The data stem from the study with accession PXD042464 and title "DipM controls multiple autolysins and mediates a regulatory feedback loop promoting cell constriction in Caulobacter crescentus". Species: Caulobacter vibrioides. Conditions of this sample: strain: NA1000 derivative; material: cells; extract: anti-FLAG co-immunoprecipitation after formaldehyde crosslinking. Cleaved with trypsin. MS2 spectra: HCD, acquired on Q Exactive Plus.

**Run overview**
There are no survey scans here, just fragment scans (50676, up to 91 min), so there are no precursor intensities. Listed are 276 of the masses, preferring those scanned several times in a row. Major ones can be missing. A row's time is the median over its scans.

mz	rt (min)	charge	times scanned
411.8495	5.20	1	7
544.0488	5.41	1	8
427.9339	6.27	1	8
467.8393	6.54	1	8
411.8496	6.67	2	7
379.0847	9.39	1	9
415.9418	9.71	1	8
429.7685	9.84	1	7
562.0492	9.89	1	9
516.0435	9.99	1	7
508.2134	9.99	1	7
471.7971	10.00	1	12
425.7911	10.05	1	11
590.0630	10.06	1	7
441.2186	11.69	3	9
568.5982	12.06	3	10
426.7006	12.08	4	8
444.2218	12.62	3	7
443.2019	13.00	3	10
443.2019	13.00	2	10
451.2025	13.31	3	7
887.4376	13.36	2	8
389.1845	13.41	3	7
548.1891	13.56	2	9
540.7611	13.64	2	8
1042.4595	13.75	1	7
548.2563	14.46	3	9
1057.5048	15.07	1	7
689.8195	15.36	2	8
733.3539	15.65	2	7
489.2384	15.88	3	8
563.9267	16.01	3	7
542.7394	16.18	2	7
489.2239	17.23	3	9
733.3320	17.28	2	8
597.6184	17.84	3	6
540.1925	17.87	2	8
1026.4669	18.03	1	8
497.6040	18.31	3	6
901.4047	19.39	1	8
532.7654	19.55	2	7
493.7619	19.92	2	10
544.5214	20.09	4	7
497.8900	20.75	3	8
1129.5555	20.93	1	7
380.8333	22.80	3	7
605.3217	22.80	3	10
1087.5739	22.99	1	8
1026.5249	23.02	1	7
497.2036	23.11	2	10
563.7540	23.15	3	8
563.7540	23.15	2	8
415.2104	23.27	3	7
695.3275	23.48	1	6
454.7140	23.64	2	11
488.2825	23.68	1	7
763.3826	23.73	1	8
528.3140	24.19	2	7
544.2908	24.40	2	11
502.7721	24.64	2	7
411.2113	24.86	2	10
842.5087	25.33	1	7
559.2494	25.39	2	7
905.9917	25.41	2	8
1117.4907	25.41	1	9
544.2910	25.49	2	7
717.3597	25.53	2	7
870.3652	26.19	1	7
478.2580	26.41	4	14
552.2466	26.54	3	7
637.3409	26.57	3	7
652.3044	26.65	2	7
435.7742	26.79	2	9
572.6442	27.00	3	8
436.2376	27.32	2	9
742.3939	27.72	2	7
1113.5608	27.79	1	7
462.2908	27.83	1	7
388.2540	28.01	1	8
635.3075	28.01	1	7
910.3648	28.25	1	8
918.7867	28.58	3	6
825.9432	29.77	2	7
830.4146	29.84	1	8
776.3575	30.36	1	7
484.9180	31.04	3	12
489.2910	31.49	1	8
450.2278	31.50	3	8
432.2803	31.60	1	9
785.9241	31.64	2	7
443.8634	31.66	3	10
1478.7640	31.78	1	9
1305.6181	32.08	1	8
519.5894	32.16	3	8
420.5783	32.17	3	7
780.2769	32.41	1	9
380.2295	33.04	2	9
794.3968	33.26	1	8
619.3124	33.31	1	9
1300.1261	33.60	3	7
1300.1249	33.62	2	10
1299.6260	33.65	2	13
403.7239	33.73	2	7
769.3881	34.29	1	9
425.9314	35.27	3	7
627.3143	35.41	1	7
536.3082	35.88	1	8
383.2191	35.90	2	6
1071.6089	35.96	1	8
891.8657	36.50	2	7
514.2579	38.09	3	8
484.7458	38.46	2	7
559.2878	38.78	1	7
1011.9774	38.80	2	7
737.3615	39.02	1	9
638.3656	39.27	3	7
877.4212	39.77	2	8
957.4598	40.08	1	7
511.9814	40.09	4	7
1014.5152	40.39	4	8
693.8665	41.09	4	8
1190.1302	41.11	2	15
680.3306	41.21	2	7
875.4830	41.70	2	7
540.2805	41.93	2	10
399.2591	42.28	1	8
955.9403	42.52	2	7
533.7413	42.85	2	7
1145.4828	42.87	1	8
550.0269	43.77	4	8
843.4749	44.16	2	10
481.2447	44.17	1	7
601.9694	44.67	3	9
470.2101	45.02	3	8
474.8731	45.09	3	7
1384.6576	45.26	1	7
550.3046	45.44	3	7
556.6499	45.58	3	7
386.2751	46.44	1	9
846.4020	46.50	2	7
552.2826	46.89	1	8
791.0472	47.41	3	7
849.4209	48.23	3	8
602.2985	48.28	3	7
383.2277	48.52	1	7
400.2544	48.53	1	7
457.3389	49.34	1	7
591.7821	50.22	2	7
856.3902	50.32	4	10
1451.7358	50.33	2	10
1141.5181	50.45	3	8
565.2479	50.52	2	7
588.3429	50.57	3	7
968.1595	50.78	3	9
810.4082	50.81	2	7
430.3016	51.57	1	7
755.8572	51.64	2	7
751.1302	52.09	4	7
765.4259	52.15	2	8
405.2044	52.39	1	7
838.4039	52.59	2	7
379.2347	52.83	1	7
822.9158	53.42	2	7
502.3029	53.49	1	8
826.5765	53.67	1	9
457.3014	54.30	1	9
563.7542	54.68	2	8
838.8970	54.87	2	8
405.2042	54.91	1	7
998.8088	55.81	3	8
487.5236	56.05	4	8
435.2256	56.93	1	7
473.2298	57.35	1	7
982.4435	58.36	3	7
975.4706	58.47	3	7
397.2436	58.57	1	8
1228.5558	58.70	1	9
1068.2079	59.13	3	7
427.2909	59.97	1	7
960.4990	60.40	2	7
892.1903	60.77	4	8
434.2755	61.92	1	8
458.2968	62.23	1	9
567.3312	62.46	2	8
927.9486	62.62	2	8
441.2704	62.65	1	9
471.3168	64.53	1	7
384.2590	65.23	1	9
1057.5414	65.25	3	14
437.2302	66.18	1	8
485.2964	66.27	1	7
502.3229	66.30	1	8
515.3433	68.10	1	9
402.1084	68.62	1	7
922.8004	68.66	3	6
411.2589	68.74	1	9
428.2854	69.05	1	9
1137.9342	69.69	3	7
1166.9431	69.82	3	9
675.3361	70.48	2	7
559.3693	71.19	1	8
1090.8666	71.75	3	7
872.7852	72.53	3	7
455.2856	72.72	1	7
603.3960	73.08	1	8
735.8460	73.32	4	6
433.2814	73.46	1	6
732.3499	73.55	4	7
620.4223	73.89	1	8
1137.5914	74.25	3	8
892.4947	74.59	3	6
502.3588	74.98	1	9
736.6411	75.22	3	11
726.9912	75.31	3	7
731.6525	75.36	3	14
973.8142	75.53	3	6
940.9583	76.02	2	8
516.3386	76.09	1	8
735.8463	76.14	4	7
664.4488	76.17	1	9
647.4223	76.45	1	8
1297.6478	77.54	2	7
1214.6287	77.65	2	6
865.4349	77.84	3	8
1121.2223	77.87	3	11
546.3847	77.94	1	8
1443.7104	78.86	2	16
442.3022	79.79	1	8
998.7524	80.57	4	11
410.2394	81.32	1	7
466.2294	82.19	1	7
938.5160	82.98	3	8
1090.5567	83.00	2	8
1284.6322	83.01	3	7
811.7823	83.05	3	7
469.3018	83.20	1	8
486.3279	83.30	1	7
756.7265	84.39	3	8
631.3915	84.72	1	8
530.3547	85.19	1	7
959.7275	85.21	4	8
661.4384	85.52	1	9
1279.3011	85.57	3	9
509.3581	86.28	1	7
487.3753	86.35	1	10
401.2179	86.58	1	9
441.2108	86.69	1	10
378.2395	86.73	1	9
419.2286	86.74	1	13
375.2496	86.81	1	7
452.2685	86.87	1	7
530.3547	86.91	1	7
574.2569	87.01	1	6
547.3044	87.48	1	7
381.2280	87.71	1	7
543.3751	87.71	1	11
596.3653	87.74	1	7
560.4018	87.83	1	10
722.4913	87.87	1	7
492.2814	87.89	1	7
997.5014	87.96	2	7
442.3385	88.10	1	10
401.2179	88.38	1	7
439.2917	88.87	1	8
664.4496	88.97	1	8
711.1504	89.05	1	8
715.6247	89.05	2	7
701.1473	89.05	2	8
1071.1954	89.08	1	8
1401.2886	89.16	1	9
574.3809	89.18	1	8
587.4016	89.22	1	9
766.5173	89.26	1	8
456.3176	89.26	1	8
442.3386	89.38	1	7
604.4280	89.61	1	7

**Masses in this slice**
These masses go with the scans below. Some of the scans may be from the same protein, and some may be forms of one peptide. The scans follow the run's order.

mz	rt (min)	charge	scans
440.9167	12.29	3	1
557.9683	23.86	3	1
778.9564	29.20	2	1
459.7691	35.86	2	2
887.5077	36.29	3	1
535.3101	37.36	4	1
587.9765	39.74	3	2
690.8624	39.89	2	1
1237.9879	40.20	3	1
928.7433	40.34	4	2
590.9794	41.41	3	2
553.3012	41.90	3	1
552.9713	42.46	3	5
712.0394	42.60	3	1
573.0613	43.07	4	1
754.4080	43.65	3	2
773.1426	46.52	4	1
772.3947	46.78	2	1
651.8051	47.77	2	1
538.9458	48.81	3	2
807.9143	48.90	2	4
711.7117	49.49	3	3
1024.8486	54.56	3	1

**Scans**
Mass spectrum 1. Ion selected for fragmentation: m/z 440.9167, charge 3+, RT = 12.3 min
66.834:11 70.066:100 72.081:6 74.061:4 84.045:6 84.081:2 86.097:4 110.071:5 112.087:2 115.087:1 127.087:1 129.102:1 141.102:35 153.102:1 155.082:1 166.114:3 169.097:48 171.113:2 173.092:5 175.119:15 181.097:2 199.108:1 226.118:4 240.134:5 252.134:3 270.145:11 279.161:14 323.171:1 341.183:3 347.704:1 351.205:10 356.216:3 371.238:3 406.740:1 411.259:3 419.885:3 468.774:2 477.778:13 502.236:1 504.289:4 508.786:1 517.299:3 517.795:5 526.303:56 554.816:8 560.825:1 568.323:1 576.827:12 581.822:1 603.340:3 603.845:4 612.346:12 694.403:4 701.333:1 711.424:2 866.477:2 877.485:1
Suggested sequence: PATPAATPSRPVR (99%)
Fragment ions: {"175.119": "y1", "371.238": "y3", "711.424": "y6", "356.216": "y6^2", "406.740": "y7^2", "477.778": "y9^2", "526.303": "y10^2", "351.205": "y10^3", "576.827": "y11^2", "612.346": "y12^2", "169.097": "b2", "270.145": "b3", "694.403": "y6-NH3", "347.704": "y6-NH3^2", "866.477": "y8-NH3", "468.774": "y9-H2O^2", "517.299": "y10-H2O^2", "517.795": "y10-NH3^2", "603.340": "y12-H2O^2", "252.134": "b3-H2O", "141.102": "a2", "155.082": "int AT-H2O", "171.113": "int TP-CO", "173.092": "int AT", "181.097": "int TP-H2O", "199.108": "int TP", "240.134": "int PAA", "341.183": "int ATPA", "70.066": "imm. P", "72.081": "imm. V", "74.061": "imm. T", "112.087": "imm. R-NH3", "603.845": "y12-H2O^2 13C"}

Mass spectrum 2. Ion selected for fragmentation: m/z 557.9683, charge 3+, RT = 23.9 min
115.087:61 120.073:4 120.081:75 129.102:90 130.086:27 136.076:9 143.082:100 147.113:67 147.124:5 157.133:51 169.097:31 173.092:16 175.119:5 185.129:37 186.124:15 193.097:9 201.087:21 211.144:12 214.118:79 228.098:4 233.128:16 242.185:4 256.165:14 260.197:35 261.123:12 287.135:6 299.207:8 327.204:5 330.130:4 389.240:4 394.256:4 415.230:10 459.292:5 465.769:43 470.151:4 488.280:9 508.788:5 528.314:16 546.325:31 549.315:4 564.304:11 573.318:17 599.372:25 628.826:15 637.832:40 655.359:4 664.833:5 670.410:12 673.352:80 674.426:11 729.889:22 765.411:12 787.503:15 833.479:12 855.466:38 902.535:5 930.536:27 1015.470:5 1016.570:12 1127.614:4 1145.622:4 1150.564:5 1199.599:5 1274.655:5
Suggested sequence: AAALAEENDLKSGAAIK (99%)
Fragment ions: {"147.113": "y1", "260.197": "y2", "459.292": "y5", "546.325": "y6", "674.426": "y7", "787.503": "y8", "394.256": "y8^2", "902.535": "y9", "1016.570": "y10", "508.788": "y10^2", "1145.622": "y11", "573.318": "y11^2", "1274.655": "y12", "637.832": "y12^2", "673.352": "y13^2", "729.889": "y14^2", "765.411": "y15^2", "143.082": "b2", "214.118": "b3", "327.204": "b4", "129.102": "y1-H2O", "130.086": "y1-NH3", "242.185": "y2-H2O", "528.314": "y6-H2O", "1127.614": "y11-H2O", "564.304": "y11-H2O^2", "628.826": "y12-H2O^2", "664.833": "y13-NH3^2", "115.087": "a2", "186.124": "a3", "299.207": "a4", "157.133": "int AL-CO", "173.092": "int AE-CO", "185.129": "int AL", "201.087": "int AE", "256.165": "int AAL", "287.135": "int SGAA", "330.130": "int AEE"}

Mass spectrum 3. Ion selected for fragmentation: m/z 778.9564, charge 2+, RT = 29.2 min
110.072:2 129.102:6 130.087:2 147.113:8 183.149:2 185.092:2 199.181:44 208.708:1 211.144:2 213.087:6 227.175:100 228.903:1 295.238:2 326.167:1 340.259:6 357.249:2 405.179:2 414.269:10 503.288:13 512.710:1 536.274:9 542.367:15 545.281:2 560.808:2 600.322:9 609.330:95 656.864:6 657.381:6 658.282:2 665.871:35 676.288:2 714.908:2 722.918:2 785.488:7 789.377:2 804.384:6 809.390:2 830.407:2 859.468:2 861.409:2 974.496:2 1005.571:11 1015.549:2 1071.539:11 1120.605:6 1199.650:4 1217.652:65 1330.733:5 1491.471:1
Suggested sequence: LLLPDGYKDKGPIK (99%)
Fragment ions: {"147.113": "y1", "357.249": "y3", "414.269": "y4", "542.367": "y5", "785.488": "y7", "1005.571": "y9", "503.288": "y9^2", "1120.605": "y10", "560.808": "y10^2", "1217.652": "y11", "609.330": "y11^2", "1330.733": "y12", "665.871": "y12^2", "227.175": "b2", "340.259": "b3", "1015.549": "b9", "129.102": "y1-H2O", "130.087": "y1-NH3", "1199.650": "y11-H2O", "600.322": "y11-H2O^2", "656.864": "y12-H2O^2", "199.181": "a2", "183.149": "int LP-CO", "185.092": "int PD-CO", "211.144": "int LP", "213.087": "int PD"}

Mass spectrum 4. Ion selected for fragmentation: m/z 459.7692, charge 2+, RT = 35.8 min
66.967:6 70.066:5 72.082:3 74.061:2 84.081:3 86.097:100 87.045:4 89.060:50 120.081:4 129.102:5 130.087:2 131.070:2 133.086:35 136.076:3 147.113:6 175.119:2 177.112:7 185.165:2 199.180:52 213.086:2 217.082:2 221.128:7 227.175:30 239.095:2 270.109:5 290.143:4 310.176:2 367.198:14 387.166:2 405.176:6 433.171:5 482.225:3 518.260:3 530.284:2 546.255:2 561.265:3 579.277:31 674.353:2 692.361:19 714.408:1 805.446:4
Compared with scan 3, this peptide measures about 638.37 Da lighter. Recurring here: that scan's b2 and y1. Shifted by that mass, divided by the ion's charge: that scan's y9 to 367.198 (y3 here), y10 to 482.225 (y4 here), y11 to 579.277 (y5 here), y11^2 to 290.143 (y5^2 here), y12 to 692.361 (y6 here).
Suggested sequence: LLLPDGYK (99%)
Fragment ions: {"147.113": "y1", "310.176": "y2", "367.198": "y3", "482.225": "y4", "579.277": "y5", "290.143": "y5^2", "692.361": "y6", "805.446": "y7", "227.175": "b2", "129.102": "y1-H2O", "130.087": "y1-NH3", "561.265": "y5-H2O", "674.353": "y6-H2O", "199.180": "a2", "213.086": "int PD", "270.109": "int PDG", "433.171": "int PDGY", "70.066": "imm. P", "84.081": "imm. K-NH3", "86.097": "imm. L/I", "136.076": "imm. Y"}

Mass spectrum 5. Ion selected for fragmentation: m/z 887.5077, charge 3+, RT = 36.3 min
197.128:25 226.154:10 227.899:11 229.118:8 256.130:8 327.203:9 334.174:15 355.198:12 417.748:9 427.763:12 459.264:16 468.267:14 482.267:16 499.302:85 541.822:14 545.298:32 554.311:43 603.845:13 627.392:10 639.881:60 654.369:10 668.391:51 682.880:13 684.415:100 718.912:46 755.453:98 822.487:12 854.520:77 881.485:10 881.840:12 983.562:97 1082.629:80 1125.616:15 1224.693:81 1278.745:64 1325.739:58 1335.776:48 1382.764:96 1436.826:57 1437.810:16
Suggested sequence: ATPPRTVVTTTVTGPVVEVAGKPQVR (90%)
Fragment ions: {"499.302": "y4", "627.392": "y5", "684.415": "y6", "755.453": "y7", "854.520": "y8", "427.763": "y8^2", "983.562": "y9", "1082.629": "y10", "541.822": "y10^2", "1278.745": "y12", "639.881": "y12^2", "1335.776": "y13", "668.391": "y13^2", "1436.826": "y14", "718.912": "y14^2", "822.487": "b8", "1125.616": "b11", "1224.693": "b12", "1325.739": "b13", "1382.764": "b14", "482.267": "y4-NH3", "554.311": "b11-H2O^2", "603.845": "b12-H2O^2", "654.369": "b13-H2O^2", "682.880": "b14-H2O^2", "881.840": "precursor-NH3^3", "197.128": "int PV", "226.154": "int KP", "229.118": "int VE", "256.130": "int TGP", "355.198": "int VTGP"}

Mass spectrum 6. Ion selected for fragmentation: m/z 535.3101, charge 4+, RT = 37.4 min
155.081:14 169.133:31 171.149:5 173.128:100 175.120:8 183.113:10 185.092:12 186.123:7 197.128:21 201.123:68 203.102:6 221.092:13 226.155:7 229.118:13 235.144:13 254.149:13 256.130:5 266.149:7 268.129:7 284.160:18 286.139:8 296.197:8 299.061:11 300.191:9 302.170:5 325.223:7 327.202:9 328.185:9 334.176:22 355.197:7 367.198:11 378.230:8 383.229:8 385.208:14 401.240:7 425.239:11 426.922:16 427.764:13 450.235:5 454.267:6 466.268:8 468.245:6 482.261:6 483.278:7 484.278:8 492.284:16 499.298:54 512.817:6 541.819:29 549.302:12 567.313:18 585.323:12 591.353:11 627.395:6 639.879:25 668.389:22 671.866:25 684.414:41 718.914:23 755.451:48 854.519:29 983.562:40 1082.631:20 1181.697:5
Relative to scan 5, this peptide measures about 522.29 Da lighter. Shared peaks include scan 5's y8, y8^2, y9, y10, y10^2, y12^2, y13^2 and y14^2. Moved by the same mass: scan 5's b8 to 300.191 (b3 here).
Suggested sequence: TVVTTTVTGPVVEVAGKPQVR (99%)
Fragment ions: {"175.120": "y1", "499.298": "y4", "627.395": "y5", "684.414": "y6", "755.451": "y7", "378.230": "y7^2", "854.519": "y8", "427.764": "y8^2", "983.562": "y9", "492.284": "y9^2", "1082.631": "y10", "541.819": "y10^2", "1181.697": "y11", "591.353": "y11^2", "639.879": "y12^2", "426.922": "y12^3", "668.389": "y13^2", "718.914": "y14^2", "201.123": "b2", "300.191": "b3", "401.240": "b4", "483.278": "y9-H2O^2", "183.113": "b2-H2O", "383.229": "b4-H2O", "484.278": "b5-H2O", "585.323": "b6-H2O", "173.128": "a2", "155.081": "int GP", "169.133": "int PV-CO", "185.092": "int TT-H2O", "186.123": "int GK", "197.128": "int PV", "203.102": "int TT", "226.155": "int KP", "229.118": "int VE", "254.149": "int GPV", "256.130": "int TGP", "284.160": "int VTT-H2O", "296.197": "int PVV", "302.170": "int VTT", "328.185": "int VVE", "355.197": "int VTGP", "425.239": "int PVVE"}

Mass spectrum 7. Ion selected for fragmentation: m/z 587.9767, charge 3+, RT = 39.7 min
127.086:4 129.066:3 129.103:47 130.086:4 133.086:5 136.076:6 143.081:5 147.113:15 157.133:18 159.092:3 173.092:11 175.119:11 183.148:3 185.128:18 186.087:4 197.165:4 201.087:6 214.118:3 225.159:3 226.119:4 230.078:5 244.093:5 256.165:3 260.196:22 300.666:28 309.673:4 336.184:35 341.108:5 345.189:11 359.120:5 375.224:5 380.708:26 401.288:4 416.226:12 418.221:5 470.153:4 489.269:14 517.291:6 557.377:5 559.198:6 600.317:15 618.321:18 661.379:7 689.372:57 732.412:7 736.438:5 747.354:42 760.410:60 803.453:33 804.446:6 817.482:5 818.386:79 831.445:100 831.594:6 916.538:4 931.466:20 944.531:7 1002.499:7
Suggested sequence: RFNVTAAALAEENDLK (99%)
Fragment ions: {"147.113": "y1", "260.196": "y2", "375.224": "y3", "489.269": "y4", "747.354": "y6", "818.386": "y7", "931.466": "y8", "1002.499": "y9", "418.221": "b3", "517.291": "b4", "309.673": "b5^2", "689.372": "b6", "345.189": "b6^2", "760.410": "b7", "380.708": "b7^2", "831.445": "b8", "416.226": "b8^2", "944.531": "b9", "129.103": "y1-H2O", "130.086": "y1-NH3", "600.317": "b5-H2O", "300.666": "b5-H2O^2", "336.184": "b6-H2O^2", "661.379": "a6", "732.412": "a7", "803.453": "a8", "916.538": "a9", "143.081": "int AA", "157.133": "int AL-CO", "173.092": "int TA", "185.128": "int AL", "201.087": "int AE", "214.118": "int NV", "230.078": "int ND", "244.093": "int EN", "256.165": "int AAL", "341.108": "int END-H2O", "359.120": "int END"}

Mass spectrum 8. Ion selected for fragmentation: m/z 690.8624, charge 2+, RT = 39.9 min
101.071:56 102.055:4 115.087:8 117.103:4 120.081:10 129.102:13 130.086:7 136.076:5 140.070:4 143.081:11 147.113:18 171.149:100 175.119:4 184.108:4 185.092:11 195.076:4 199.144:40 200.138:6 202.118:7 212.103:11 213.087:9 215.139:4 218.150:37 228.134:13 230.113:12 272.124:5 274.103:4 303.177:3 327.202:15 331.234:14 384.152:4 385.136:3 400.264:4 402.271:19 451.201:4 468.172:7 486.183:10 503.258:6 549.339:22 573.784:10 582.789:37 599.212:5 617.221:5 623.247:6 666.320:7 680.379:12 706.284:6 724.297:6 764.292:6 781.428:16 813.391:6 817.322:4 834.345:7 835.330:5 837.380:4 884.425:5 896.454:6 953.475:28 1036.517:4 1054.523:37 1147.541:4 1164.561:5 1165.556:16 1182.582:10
Suggested sequence: VVQTGDTMFAIAK (99%)
Fragment ions: {"147.113": "y1", "218.150": "y2", "331.234": "y3", "402.271": "y4", "549.339": "y5", "680.379": "y6", "781.428": "y7", "896.454": "y8", "953.475": "y9", "1054.523": "y10", "1182.582": "y11", "199.144": "b2", "327.202": "b3", "129.102": "y1-H2O", "130.086": "y1-NH3", "200.138": "y2-H2O", "1036.517": "y10-H2O", "1164.561": "y11-H2O", "1165.556": "y11-NH3", "582.789": "y11-H2O^2", "171.149": "a2", "202.118": "int QT-CO", "212.103": "int QT-H2O", "228.134": "int VQ", "230.113": "int QT", "274.103": "int TGD", "451.201": "int TMFA", "101.071": "imm. Q", "120.081": "imm. F"}

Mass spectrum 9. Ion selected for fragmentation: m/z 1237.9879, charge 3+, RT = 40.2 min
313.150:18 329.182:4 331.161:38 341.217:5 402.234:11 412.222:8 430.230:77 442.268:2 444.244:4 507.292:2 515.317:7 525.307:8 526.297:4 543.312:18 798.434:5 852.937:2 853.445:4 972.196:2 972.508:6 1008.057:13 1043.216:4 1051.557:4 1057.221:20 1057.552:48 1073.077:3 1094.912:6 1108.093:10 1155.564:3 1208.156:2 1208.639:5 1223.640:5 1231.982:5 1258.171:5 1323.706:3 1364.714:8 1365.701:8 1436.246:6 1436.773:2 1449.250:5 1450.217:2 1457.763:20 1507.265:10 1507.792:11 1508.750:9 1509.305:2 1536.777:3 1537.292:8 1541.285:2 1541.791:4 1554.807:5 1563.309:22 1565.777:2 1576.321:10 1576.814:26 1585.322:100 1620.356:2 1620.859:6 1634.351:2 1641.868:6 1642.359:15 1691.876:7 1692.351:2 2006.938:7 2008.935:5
Suggested sequence: TTQVIPGTPATMVAEAEPAPATTRPATPAATPSRPVR (90%)
Fragment ions: {"526.297": "y10^2", "1008.057": "y20^2", "1108.093": "y22^2", "1457.763": "y29^2", "1536.777": "y31^2", "1585.322": "y32^2", "1641.868": "y33^2", "331.161": "b3", "430.230": "b4", "543.312": "b5", "798.434": "b8", "1364.714": "y27-H2O^2", "1449.250": "y29-NH3^2", "1576.321": "y32-H2O^2", "1576.814": "y32-NH3^2", "313.150": "b3-H2O", "412.222": "b4-H2O", "525.307": "b5-H2O", "1541.285": "b32-NH3^2", "402.234": "a4", "515.317": "a5", "1231.982": "precursor-H2O^3", "329.182": "int TQV", "341.217": "int QVI", "442.268": "int TQVI", "1541.791": "b32-NH3^2 13C", "1642.359": "y33^2 13C"}

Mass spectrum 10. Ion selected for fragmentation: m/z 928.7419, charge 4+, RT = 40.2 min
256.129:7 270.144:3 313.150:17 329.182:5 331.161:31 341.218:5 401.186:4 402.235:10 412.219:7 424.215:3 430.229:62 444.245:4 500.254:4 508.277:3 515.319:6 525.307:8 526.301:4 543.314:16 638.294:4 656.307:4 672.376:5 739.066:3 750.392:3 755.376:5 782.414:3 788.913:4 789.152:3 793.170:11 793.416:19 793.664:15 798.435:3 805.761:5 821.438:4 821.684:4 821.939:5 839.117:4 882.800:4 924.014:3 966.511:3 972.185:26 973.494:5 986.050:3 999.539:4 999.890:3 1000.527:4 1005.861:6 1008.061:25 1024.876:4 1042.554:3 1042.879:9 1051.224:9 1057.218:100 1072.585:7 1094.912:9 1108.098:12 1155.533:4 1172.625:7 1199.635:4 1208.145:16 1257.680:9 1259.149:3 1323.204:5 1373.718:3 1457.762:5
The same neutral mass as scan 9, in a different charge state and at about the same time. Shared peaks include that scan's b3, b4, b5, b8, y10^2, y20^2, y22^2 and y29^2.
Suggested sequence: TTQVIPGTPATMVAEAEPAPATTRPATPAATPSRPVR (90%)
Fragment ions: {"526.301": "y10^2", "924.014": "y18^2", "1008.061": "y20^2", "672.376": "y20^3", "1072.585": "y21^2", "1108.098": "y22^2", "739.066": "y22^3", "1172.625": "y23^2", "1208.145": "y24^2", "805.761": "y24^3", "1257.680": "y25^2", "1323.204": "y26^2", "1373.718": "y27^2", "1457.762": "y29^2", "972.185": "y29^3", "1005.861": "y30^3", "1024.876": "y31^3", "1057.218": "y32^3", "1094.912": "y33^3", "331.161": "b3", "430.229": "b4", "543.314": "b5", "798.435": "b8", "999.539": "y20-NH3^2", "1199.635": "y24-NH3^2", "313.150": "b3-H2O", "412.219": "b4-H2O", "525.307": "b5-H2O", "402.235": "a4", "515.319": "a5", "256.129": "int PGT", "270.144": "int TPA", "329.182": "int TQV", "341.218": "int QVI", "401.186": "int PATM", "500.254": "int PATMV"}

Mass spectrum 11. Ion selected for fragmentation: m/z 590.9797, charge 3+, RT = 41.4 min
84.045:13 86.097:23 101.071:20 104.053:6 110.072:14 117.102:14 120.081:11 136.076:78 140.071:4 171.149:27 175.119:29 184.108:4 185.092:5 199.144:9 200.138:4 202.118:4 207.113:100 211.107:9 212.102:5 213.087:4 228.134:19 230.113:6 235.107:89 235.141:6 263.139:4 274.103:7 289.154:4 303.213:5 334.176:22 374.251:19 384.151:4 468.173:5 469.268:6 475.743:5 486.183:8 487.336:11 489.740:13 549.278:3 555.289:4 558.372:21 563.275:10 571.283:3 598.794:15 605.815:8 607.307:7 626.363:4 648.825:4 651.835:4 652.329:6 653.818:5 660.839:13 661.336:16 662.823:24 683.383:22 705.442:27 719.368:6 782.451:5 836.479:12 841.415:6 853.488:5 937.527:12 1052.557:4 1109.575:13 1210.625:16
Suggested sequence: AYVVQTGDTMFAIAKR (99%)
Fragment ions: {"175.119": "y1", "303.213": "y2", "374.251": "y3", "487.336": "y4", "558.372": "y5", "705.442": "y6", "836.479": "y7", "937.527": "y8", "469.268": "y8^2", "1052.557": "y9", "1109.575": "y10", "555.289": "y10^2", "1210.625": "y11", "605.815": "y11^2", "235.107": "b2", "334.176": "b3", "719.368": "b7", "660.839": "y12-H2O^2", "661.336": "y12-NH3^2", "207.113": "a2", "171.149": "int VV-CO", "199.144": "int VV", "200.138": "int AK", "202.118": "int QT-CO", "212.102": "int QT-H2O", "228.134": "int VQ", "230.113": "int QT", "263.139": "int YV", "274.103": "int TGD", "84.045": "imm. Q-NH3", "86.097": "imm. L/I", "101.071": "imm. Q", "104.053": "imm. M", "120.081": "imm. F", "136.076": "imm. Y"}

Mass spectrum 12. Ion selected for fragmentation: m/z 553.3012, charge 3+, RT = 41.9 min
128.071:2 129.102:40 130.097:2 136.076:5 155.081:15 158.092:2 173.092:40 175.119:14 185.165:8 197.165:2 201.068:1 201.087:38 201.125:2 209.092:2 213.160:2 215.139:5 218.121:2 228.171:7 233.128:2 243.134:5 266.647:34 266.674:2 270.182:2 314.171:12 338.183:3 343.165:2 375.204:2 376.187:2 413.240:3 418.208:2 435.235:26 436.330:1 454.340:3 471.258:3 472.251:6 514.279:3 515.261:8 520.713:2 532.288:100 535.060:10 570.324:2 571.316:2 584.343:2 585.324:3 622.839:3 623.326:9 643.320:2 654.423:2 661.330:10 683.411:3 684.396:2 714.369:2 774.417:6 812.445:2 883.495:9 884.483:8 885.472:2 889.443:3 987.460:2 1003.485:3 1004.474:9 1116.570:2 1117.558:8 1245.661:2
Suggested sequence: AELVKLN(+0.98)DLEPPYR (75%); AELVKLNDLEPPYR isolated at M+1 (10%)
The extra dalton could be deamidation or an isotope peak.
Fragment ions for the first candidate: {"175.119": "y1", "338.183": "y2", "435.235": "y3", "218.121": "y3^2", "532.288": "y4", "266.647": "y4^2", "661.330": "y5", "774.417": "y6", "889.443": "y7", "1004.474": "y8", "1117.558": "y9", "1245.661": "y10", "623.326": "y10^2", "201.087": "b2", "314.171": "b3", "413.240": "b4", "654.423": "b6", "884.483": "b8", "158.092": "y1-NH3", "418.208": "y3-NH3", "514.279": "y4-H2O", "515.261": "y4-NH3", "643.320": "y5-H2O", "173.092": "a2", "185.165": "int LV-CO", "213.160": "int LV", "215.139": "int EL-CO", "228.171": "int VK", "243.134": "int EL", "454.340": "int LVKL", "136.076": "imm. Y"}

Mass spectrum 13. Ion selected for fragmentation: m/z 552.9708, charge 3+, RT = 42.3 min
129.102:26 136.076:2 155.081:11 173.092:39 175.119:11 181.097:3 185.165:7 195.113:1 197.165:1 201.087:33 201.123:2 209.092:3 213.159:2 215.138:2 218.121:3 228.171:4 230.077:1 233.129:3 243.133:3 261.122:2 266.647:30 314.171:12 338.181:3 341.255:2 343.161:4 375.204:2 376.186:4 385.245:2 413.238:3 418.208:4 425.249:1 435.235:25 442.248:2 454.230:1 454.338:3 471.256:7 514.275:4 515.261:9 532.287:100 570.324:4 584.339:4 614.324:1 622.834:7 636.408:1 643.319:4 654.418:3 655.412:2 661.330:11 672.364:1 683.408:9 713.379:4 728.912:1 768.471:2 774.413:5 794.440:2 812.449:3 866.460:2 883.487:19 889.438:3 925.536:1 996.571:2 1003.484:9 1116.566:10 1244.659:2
Suggested sequence: AELVKLNDLEPPYR (99%)
Fragment ions: {"175.119": "y1", "338.181": "y2", "435.235": "y3", "218.121": "y3^2", "532.287": "y4", "266.647": "y4^2", "661.330": "y5", "774.413": "y6", "889.438": "y7", "1003.484": "y8", "1116.566": "y9", "1244.659": "y10", "622.834": "y10^2", "672.364": "y11^2", "728.912": "y12^2", "201.087": "b2", "314.171": "b3", "413.238": "b4", "654.418": "b6", "883.487": "b8", "442.248": "b8^2", "996.571": "b9", "418.208": "y3-NH3", "514.275": "y4-H2O", "515.261": "y4-NH3", "643.319": "y5-H2O", "614.324": "y10-NH3^2", "636.408": "b6-H2O", "866.460": "b8-NH3", "173.092": "a2", "385.245": "a4", "185.165": "int LV-CO", "195.113": "int PP", "213.159": "int LV", "215.138": "int EL-CO", "228.171": "int VK", "230.077": "int ND", "233.129": "int PY-CO", "243.133": "int EL", "261.122": "int PY", "341.255": "int LVK", "343.161": "int LND", "454.338": "int LVKL", "471.256": "int KLND", "136.076": "imm. Y"}

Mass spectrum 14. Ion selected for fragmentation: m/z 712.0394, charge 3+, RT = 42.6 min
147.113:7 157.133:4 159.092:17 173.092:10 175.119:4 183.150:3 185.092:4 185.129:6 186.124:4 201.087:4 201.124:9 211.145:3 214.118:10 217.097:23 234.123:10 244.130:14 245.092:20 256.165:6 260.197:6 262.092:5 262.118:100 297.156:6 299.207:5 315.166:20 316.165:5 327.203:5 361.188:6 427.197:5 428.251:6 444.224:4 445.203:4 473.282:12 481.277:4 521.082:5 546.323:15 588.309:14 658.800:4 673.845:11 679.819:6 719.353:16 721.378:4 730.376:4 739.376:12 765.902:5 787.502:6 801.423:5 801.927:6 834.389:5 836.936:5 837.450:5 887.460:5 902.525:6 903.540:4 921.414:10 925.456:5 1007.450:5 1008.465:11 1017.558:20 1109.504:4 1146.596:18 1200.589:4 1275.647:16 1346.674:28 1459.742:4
Relative to scan 2, the neutral mass is about 462.21 Da heavier. Shared peaks include that scan's y1, y2, y6, y8 and y9.
Suggested sequence: FNVTAAALAEEN(+0.98)DLKSGAAIK (99%)
Fragment ions: {"147.113": "y1", "260.197": "y2", "546.323": "y6", "787.502": "y8", "902.525": "y9", "1017.558": "y10", "1146.596": "y11", "1275.647": "y12", "1346.674": "y13", "673.845": "y13^2", "1459.742": "y14", "730.376": "y14^2", "765.902": "y15^2", "801.423": "y16^2", "836.936": "y17^2", "887.460": "y18^2", "262.118": "b2", "361.188": "b3", "721.378": "y14-H2O^2", "245.092": "b2-NH3", "444.224": "b4-H2O", "445.203": "b4-NH3", "234.123": "a2", "157.133": "int AL-CO", "173.092": "int TA", "185.129": "int AL", "186.124": "int NV-CO", "201.087": "int AE", "201.124": "int VT", "214.118": "int NV", "244.130": "int TAA", "256.165": "int AAL", "297.156": "int NVT-H2O", "315.166": "int NVT", "327.203": "int AAAL", "801.927": "y16^2 13C"}

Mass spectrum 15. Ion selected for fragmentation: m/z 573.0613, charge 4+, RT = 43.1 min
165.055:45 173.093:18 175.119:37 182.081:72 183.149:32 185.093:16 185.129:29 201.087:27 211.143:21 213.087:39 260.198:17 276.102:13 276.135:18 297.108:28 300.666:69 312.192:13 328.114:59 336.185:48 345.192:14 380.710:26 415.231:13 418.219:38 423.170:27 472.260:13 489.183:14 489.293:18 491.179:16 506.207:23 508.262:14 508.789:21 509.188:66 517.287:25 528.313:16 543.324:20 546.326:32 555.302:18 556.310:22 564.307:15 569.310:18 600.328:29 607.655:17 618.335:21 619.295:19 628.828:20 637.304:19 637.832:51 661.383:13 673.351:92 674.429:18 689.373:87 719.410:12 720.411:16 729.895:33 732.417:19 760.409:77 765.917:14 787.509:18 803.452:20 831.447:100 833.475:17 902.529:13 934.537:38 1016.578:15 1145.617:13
Relative to scan 7, this peptide measures about 527.31 Da heavier. The peaks in common include scan 7's b3, b4, b6, b6^2, b7, b7^2, b8 and y2. Shifted by that mass: that scan's y1 to 674.429 (y7 here), y3 to 902.529 (y9 here), y4 to 1016.578 (y10 here).
Suggested sequence: RFNVTAAALAEENDLKSGAAIK (99%)
Fragment ions: {"260.198": "y2", "546.326": "y6", "674.429": "y7", "787.509": "y8", "902.529": "y9", "1016.578": "y10", "508.789": "y10^2", "1145.617": "y11", "637.832": "y12^2", "673.351": "y13^2", "729.895": "y14^2", "418.219": "b3", "517.287": "b4", "618.335": "b5", "689.373": "b6", "345.192": "b6^2", "760.409": "b7", "380.710": "b7^2", "831.447": "b8", "528.313": "y6-H2O", "564.307": "y11-H2O^2", "600.328": "b5-H2O", "300.666": "b5-H2O^2", "336.185": "b6-H2O^2", "489.293": "a4", "661.383": "a6", "732.417": "a7", "803.452": "a8", "173.093": "int TA", "185.129": "int AL", "201.087": "int AE"}

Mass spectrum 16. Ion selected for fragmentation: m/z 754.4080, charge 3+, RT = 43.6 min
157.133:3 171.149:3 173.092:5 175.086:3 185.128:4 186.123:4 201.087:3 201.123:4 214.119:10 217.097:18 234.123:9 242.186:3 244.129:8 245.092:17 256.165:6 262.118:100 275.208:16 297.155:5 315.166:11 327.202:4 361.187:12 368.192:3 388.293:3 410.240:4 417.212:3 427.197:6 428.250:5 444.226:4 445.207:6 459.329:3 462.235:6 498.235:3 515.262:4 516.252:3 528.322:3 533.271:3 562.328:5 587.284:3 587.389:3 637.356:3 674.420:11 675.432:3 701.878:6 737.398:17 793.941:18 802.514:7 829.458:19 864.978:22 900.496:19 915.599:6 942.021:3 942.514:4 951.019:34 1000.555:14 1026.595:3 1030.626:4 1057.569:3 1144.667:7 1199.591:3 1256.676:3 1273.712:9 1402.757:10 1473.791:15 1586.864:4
Compared with scan 14, this peptide measures about 127.11 Da heavier. Shared peaks include scan 14's b2 and b3. Moved by the same mass, divided by the ion's charge: scan 14's y10 to 1144.667 (y11 here), y11 to 1273.712 (y12 here), y12 to 1402.757 (y13 here), y13 to 1473.791 (y14 here), y13^2 to 737.398 (y14^2 here).
Suggested sequence: FNVTAAALAEENDLKSGAAIKK (99%)
Fragment ions: {"275.208": "y2", "388.293": "y3", "459.329": "y4", "587.389": "y6", "674.420": "y7", "802.514": "y8", "915.599": "y9", "1030.626": "y10", "1144.667": "y11", "1273.712": "y12", "637.356": "y12^2", "1402.757": "y13", "701.878": "y13^2", "1473.791": "y14", "737.398": "y14^2", "1586.864": "y15", "793.941": "y15^2", "829.458": "y16^2", "864.978": "y17^2", "900.496": "y18^2", "951.019": "y19^2", "1000.555": "y20^2", "1057.569": "y21^2", "262.118": "b2", "361.187": "b3", "462.235": "b4", "533.271": "b5", "1256.676": "y12-NH3", "942.021": "y19-H2O^2", "942.514": "y19-NH3^2", "245.092": "b2-NH3", "444.226": "b4-H2O", "445.207": "b4-NH3", "515.262": "b5-H2O", "587.284": "b6-NH3", "234.123": "a2", "157.133": "int AL-CO", "173.092": "int TA", "185.128": "int AL", "186.123": "int NV-CO", "201.087": "int AE", "201.123": "int VT", "214.119": "int NV", "242.186": "int LK", "244.129": "int TAA", "256.165": "int AAL", "297.155": "int NVT-H2O", "315.166": "int NVT", "327.202": "int AAAL"}

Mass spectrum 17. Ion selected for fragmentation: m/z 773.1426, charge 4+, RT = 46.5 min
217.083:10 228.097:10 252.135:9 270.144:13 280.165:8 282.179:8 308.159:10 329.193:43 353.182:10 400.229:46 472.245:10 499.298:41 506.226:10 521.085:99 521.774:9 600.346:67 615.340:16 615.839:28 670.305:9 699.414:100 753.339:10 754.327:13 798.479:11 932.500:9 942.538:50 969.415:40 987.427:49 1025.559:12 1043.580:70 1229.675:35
Suggested sequence: QPVSEETSEPATTSTTTLSVTGSVVTVAGPR (90%)
Fragment ions: {"329.193": "y3", "400.229": "y4", "499.298": "y5", "600.346": "y6", "699.414": "y7", "798.479": "y8", "942.538": "y10", "1043.580": "y11", "1229.675": "y13", "615.340": "y13^2", "670.305": "b6", "987.427": "b9", "1025.559": "y11-H2O", "308.159": "b3-NH3", "753.339": "b7-H2O", "754.327": "b7-NH3", "969.415": "b9-H2O", "217.083": "int SE", "252.135": "int PAT-H2O", "270.144": "int PAT"}

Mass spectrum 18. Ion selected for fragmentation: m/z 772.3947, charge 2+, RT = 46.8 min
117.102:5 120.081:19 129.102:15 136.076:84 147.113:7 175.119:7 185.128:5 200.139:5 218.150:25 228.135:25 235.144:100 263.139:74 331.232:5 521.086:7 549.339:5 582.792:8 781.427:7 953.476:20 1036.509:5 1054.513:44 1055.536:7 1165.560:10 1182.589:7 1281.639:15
Relative to scan 8, the neutral mass is about 163.06 Da heavier. Shared peaks include that scan's y1, y2, y3, y5, y7, y9, y10 and y11.
Suggested sequence: YVVQTGDTMFAIAK (99%)
Fragment ions: {"147.113": "y1", "218.150": "y2", "331.232": "y3", "549.339": "y5", "781.427": "y7", "953.476": "y9", "1054.513": "y10", "1182.589": "y11", "1281.639": "y12", "263.139": "b2", "129.102": "y1-H2O", "200.139": "y2-H2O", "1036.509": "y10-H2O", "1165.560": "y11-NH3", "582.792": "y11-H2O^2", "235.144": "a2", "185.128": "int AI", "228.135": "int VQ", "120.081": "imm. F", "136.076": "imm. Y"}

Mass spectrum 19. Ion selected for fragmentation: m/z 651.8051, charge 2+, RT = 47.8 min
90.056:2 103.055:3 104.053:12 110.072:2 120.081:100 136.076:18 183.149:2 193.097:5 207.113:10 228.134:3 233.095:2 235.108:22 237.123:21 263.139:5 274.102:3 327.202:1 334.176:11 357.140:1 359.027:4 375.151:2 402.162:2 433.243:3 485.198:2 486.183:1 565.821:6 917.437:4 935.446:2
Compared with scan 11, the neutral mass is about 468.32 Da lighter. The peaks in common include that scan's b2 and b3. Moved by the same mass: that scan's y6 to 237.123 (y2 here).
Suggested sequence: AYVVQTGDTMFA (99%)
Fragment ions: {"90.056": "y1", "237.123": "y2", "235.108": "b2", "334.176": "b3", "433.243": "b4", "935.446": "b9", "917.437": "b9-H2O", "207.113": "a2", "228.134": "int VQ", "233.095": "int TM", "263.139": "int YV", "274.102": "int TGD", "327.202": "int VVQ", "375.151": "int TGDT", "402.162": "int QTGD", "104.053": "imm. M", "120.081": "imm. F", "136.076": "imm. Y"}

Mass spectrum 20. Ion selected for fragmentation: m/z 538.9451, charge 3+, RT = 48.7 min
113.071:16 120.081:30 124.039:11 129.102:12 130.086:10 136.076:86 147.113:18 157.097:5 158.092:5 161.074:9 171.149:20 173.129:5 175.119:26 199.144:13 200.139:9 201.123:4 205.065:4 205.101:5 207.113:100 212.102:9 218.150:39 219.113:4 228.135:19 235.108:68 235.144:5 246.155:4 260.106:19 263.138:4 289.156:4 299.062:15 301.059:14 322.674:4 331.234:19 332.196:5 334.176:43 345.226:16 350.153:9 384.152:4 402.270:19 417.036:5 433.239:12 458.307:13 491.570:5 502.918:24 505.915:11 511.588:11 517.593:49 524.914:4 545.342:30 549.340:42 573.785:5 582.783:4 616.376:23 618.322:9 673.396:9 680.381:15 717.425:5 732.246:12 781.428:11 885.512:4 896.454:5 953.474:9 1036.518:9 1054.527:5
Against scan 18, the neutral mass is about 71.04 Da heavier. Recurring here: that scan's y1, y2, y3, y5, y7, y9 and y10. Shifted by that mass: scan 18's b2 to 334.176 (b3 here).
Suggested sequence: AYVVQTGDTMFAIAK (99%)
Fragment ions: {"147.113": "y1", "218.150": "y2", "331.234": "y3", "402.270": "y4", "549.340": "y5", "680.381": "y6", "781.428": "y7", "896.454": "y8", "953.474": "y9", "1054.527": "y10", "235.108": "b2", "334.176": "b3", "129.102": "y1-H2O", "130.086": "y1-NH3", "200.139": "y2-H2O", "201.123": "y2-NH3", "1036.518": "y10-H2O", "582.783": "y11-H2O^2", "207.113": "a2", "171.149": "int VV-CO", "199.144": "int VV", "219.113": "int FA", "228.135": "int VQ", "235.144": "int YV-CO", "263.138": "int YV", "332.196": "int FAI", "350.153": "int MFA", "120.081": "imm. F", "136.076": "imm. Y"}

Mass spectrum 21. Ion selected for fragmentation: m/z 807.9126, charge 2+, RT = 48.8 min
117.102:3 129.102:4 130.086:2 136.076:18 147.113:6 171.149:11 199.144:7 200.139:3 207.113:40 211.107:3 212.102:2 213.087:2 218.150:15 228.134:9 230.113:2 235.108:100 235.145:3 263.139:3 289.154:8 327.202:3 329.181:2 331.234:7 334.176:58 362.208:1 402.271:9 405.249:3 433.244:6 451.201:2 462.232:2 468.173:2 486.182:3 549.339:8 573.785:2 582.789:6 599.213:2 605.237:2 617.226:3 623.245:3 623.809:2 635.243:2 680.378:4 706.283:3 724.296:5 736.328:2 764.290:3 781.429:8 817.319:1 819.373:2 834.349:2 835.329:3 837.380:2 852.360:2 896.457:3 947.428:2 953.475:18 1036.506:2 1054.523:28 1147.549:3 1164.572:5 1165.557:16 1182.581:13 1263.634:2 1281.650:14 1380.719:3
The same neutral mass as scan 20, in a different charge state and at about the same time. Shared peaks include that scan's y3, y4, y5, y6, y7, y8, y9 and y10.
Suggested sequence: AYVVQTGDTMFAIAK (99%)
Fragment ions: {"147.113": "y1", "218.150": "y2", "331.234": "y3", "402.271": "y4", "549.339": "y5", "680.378": "y6", "781.429": "y7", "896.457": "y8", "953.475": "y9", "1054.523": "y10", "1182.581": "y11", "1281.650": "y12", "1380.719": "y13", "235.108": "b2", "334.176": "b3", "433.244": "b4", "129.102": "y1-H2O", "130.086": "y1-NH3", "200.139": "y2-H2O", "1036.506": "y10-H2O", "1164.572": "y11-H2O", "1165.557": "y11-NH3", "582.789": "y11-H2O^2", "1263.634": "y12-H2O", "207.113": "a2", "405.249": "a4", "171.149": "int VV-CO", "199.144": "int VV", "212.102": "int QT-H2O", "228.134": "int VQ", "230.113": "int QT", "235.145": "int YV-CO", "263.139": "int YV", "327.202": "int VVQ", "329.181": "int VQT", "362.208": "int YVV", "451.201": "int TMFA", "136.076": "imm. Y"}

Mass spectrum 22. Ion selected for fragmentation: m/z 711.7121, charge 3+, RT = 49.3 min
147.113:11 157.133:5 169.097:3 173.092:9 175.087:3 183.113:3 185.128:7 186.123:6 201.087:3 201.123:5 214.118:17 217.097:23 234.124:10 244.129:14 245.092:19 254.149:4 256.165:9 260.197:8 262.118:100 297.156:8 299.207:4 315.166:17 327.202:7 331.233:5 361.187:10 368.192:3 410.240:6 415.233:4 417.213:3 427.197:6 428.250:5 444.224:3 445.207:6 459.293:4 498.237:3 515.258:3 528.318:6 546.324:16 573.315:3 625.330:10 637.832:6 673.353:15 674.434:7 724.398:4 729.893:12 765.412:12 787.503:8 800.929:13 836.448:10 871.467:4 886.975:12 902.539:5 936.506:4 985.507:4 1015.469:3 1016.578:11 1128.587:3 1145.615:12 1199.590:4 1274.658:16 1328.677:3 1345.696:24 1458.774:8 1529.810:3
Against scan 14, the neutral mass is about 0.98 Da lighter. Shared peaks include scan 14's b2, b3, y1, y2, y6, y8 and y9. Shifted by that mass, divided by the ion's charge: scan 14's y10 to 1016.578, y11 to 1145.615, y12 to 1274.658, y13 to 1345.696, y13^2 to 673.353.
Suggested sequence: FNVTAAALAEENDLKSGAAIK (99%)
Fragment ions: {"147.113": "y1", "260.197": "y2", "331.233": "y3", "459.293": "y5", "546.324": "y6", "787.503": "y8", "902.539": "y9", "1016.578": "y10", "1145.615": "y11", "573.315": "y11^2", "1274.658": "y12", "637.832": "y12^2", "1345.696": "y13", "673.353": "y13^2", "1458.774": "y14", "729.893": "y14^2", "1529.810": "y15", "765.412": "y15^2", "800.929": "y16^2", "836.448": "y17^2", "886.975": "y18^2", "936.506": "y19^2", "262.118": "b2", "361.187": "b3", "528.318": "y6-H2O", "1128.587": "y11-NH3", "1328.677": "y13-NH3", "245.092": "b2-NH3", "444.224": "b4-H2O", "445.207": "b4-NH3", "515.258": "b5-H2O", "234.124": "a2", "157.133": "int AL-CO", "173.092": "int TA", "183.113": "int VT-H2O", "185.128": "int AL", "186.123": "int NV-CO", "201.087": "int AE", "201.123": "int VT", "214.118": "int NV", "244.129": "int TAA", "256.165": "int AAL", "297.156": "int NVT-H2O", "315.166": "int NVT", "327.202": "int AAAL"}

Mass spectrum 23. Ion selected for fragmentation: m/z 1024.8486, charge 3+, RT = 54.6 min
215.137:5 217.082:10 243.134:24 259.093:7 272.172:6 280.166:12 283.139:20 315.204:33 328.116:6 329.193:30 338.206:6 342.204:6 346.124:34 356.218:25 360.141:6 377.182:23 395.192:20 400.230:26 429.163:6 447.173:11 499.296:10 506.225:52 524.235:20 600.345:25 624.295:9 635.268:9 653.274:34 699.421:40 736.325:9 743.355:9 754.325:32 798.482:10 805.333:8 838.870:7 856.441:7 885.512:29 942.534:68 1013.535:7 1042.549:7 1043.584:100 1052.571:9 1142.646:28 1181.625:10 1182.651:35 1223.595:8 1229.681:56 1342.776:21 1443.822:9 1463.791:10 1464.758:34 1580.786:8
Relative to scan 17, this peptide measures about 17.02 Da lighter. Recurring here: scan 17's y3, y4, y5, y6, y8, y10, y11 and y13. Shifted by that mass: that scan's b6 to 653.274.
Suggested sequence: (-17.03)-QPVSEETSEPATTSTTTLSVTGSVVTVAGPR (99%)
Fragment ions: {"272.172": "y2", "329.193": "y3", "400.230": "y4", "499.296": "y5", "600.345": "y6", "798.482": "y8", "885.512": "y9", "942.534": "y10", "1043.584": "y11", "1142.646": "y12", "1229.681": "y13", "1342.776": "y14", "1443.822": "y15", "395.192": "b4", "524.235": "b5", "653.274": "b6", "754.325": "b7", "377.182": "b4-H2O", "506.225": "b5-H2O", "635.268": "b6-H2O", "280.166": "a3", "215.137": "int TL", "217.082": "int SE", "259.093": "int EE", "328.116": "int SEE-H2O", "346.124": "int SEE", "360.141": "int EET", "447.173": "int SEET"}

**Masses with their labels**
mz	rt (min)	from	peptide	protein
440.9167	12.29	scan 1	PATPAATPSRPVR	dipM
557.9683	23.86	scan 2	AAALAEENDLKSGAAIK	dipM
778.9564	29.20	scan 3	LLLPDGYKDKGPIK	dipM
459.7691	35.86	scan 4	LLLPDGYK	dipM
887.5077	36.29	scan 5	ATPPRTVVTTTVTGPVVEVAGKPQVR	dipM
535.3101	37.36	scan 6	TVVTTTVTGPVVEVAGKPQVR	dipM
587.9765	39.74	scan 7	RFNVTAAALAEENDLK	dipM
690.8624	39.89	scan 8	VVQTGDTMFAIAK	dipM
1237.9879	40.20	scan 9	TTQVIPGTPATMVAEAEPAPATTRPATPAATPSRPVR	dipM
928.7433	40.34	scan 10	TTQVIPGTPATMVAEAEPAPATTRPATPAATPSRPVR	dipM
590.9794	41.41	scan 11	AYVVQTGDTMFAIAKR	dipM
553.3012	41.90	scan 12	AELVKLN(+0.98)DLEPPYR (uncertain)	dipM
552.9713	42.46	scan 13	AELVKLNDLEPPYR	dipM
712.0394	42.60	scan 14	FNVTAAALAEEN(+0.98)DLKSGAAIK	dipM
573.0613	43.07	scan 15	RFNVTAAALAEENDLKSGAAIK	dipM
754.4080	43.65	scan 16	FNVTAAALAEENDLKSGAAIKK	dipM
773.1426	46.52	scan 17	QPVSEETSEPATTSTTTLSVTGSVVTVAGPR	dipM
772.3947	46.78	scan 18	YVVQTGDTMFAIAK	dipM
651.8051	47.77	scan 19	AYVVQTGDTMFA	dipM
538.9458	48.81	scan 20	AYVVQTGDTMFAIAK	dipM
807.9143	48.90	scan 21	AYVVQTGDTMFAIAK	dipM
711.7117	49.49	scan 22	FNVTAAALAEENDLKSGAAIK	dipM
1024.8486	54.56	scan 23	(-17.03)-QPVSEETSEPATTSTTTLSVTGSVVTVAGPR	dipM

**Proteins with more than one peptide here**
- Scans 1, 2, 3, 4, 5, 6, 7, 8, 9, 10, 11, 12, 13, 14, 15, 16, 17, 18, 19, 20, 21, 22 and 23: 18 peptides of Cell division protein DipM (dipM, A0A0H3C9Q9). These scans cover residues 98-123, 143-156, 172-209 and 213-294 of its 609 residues.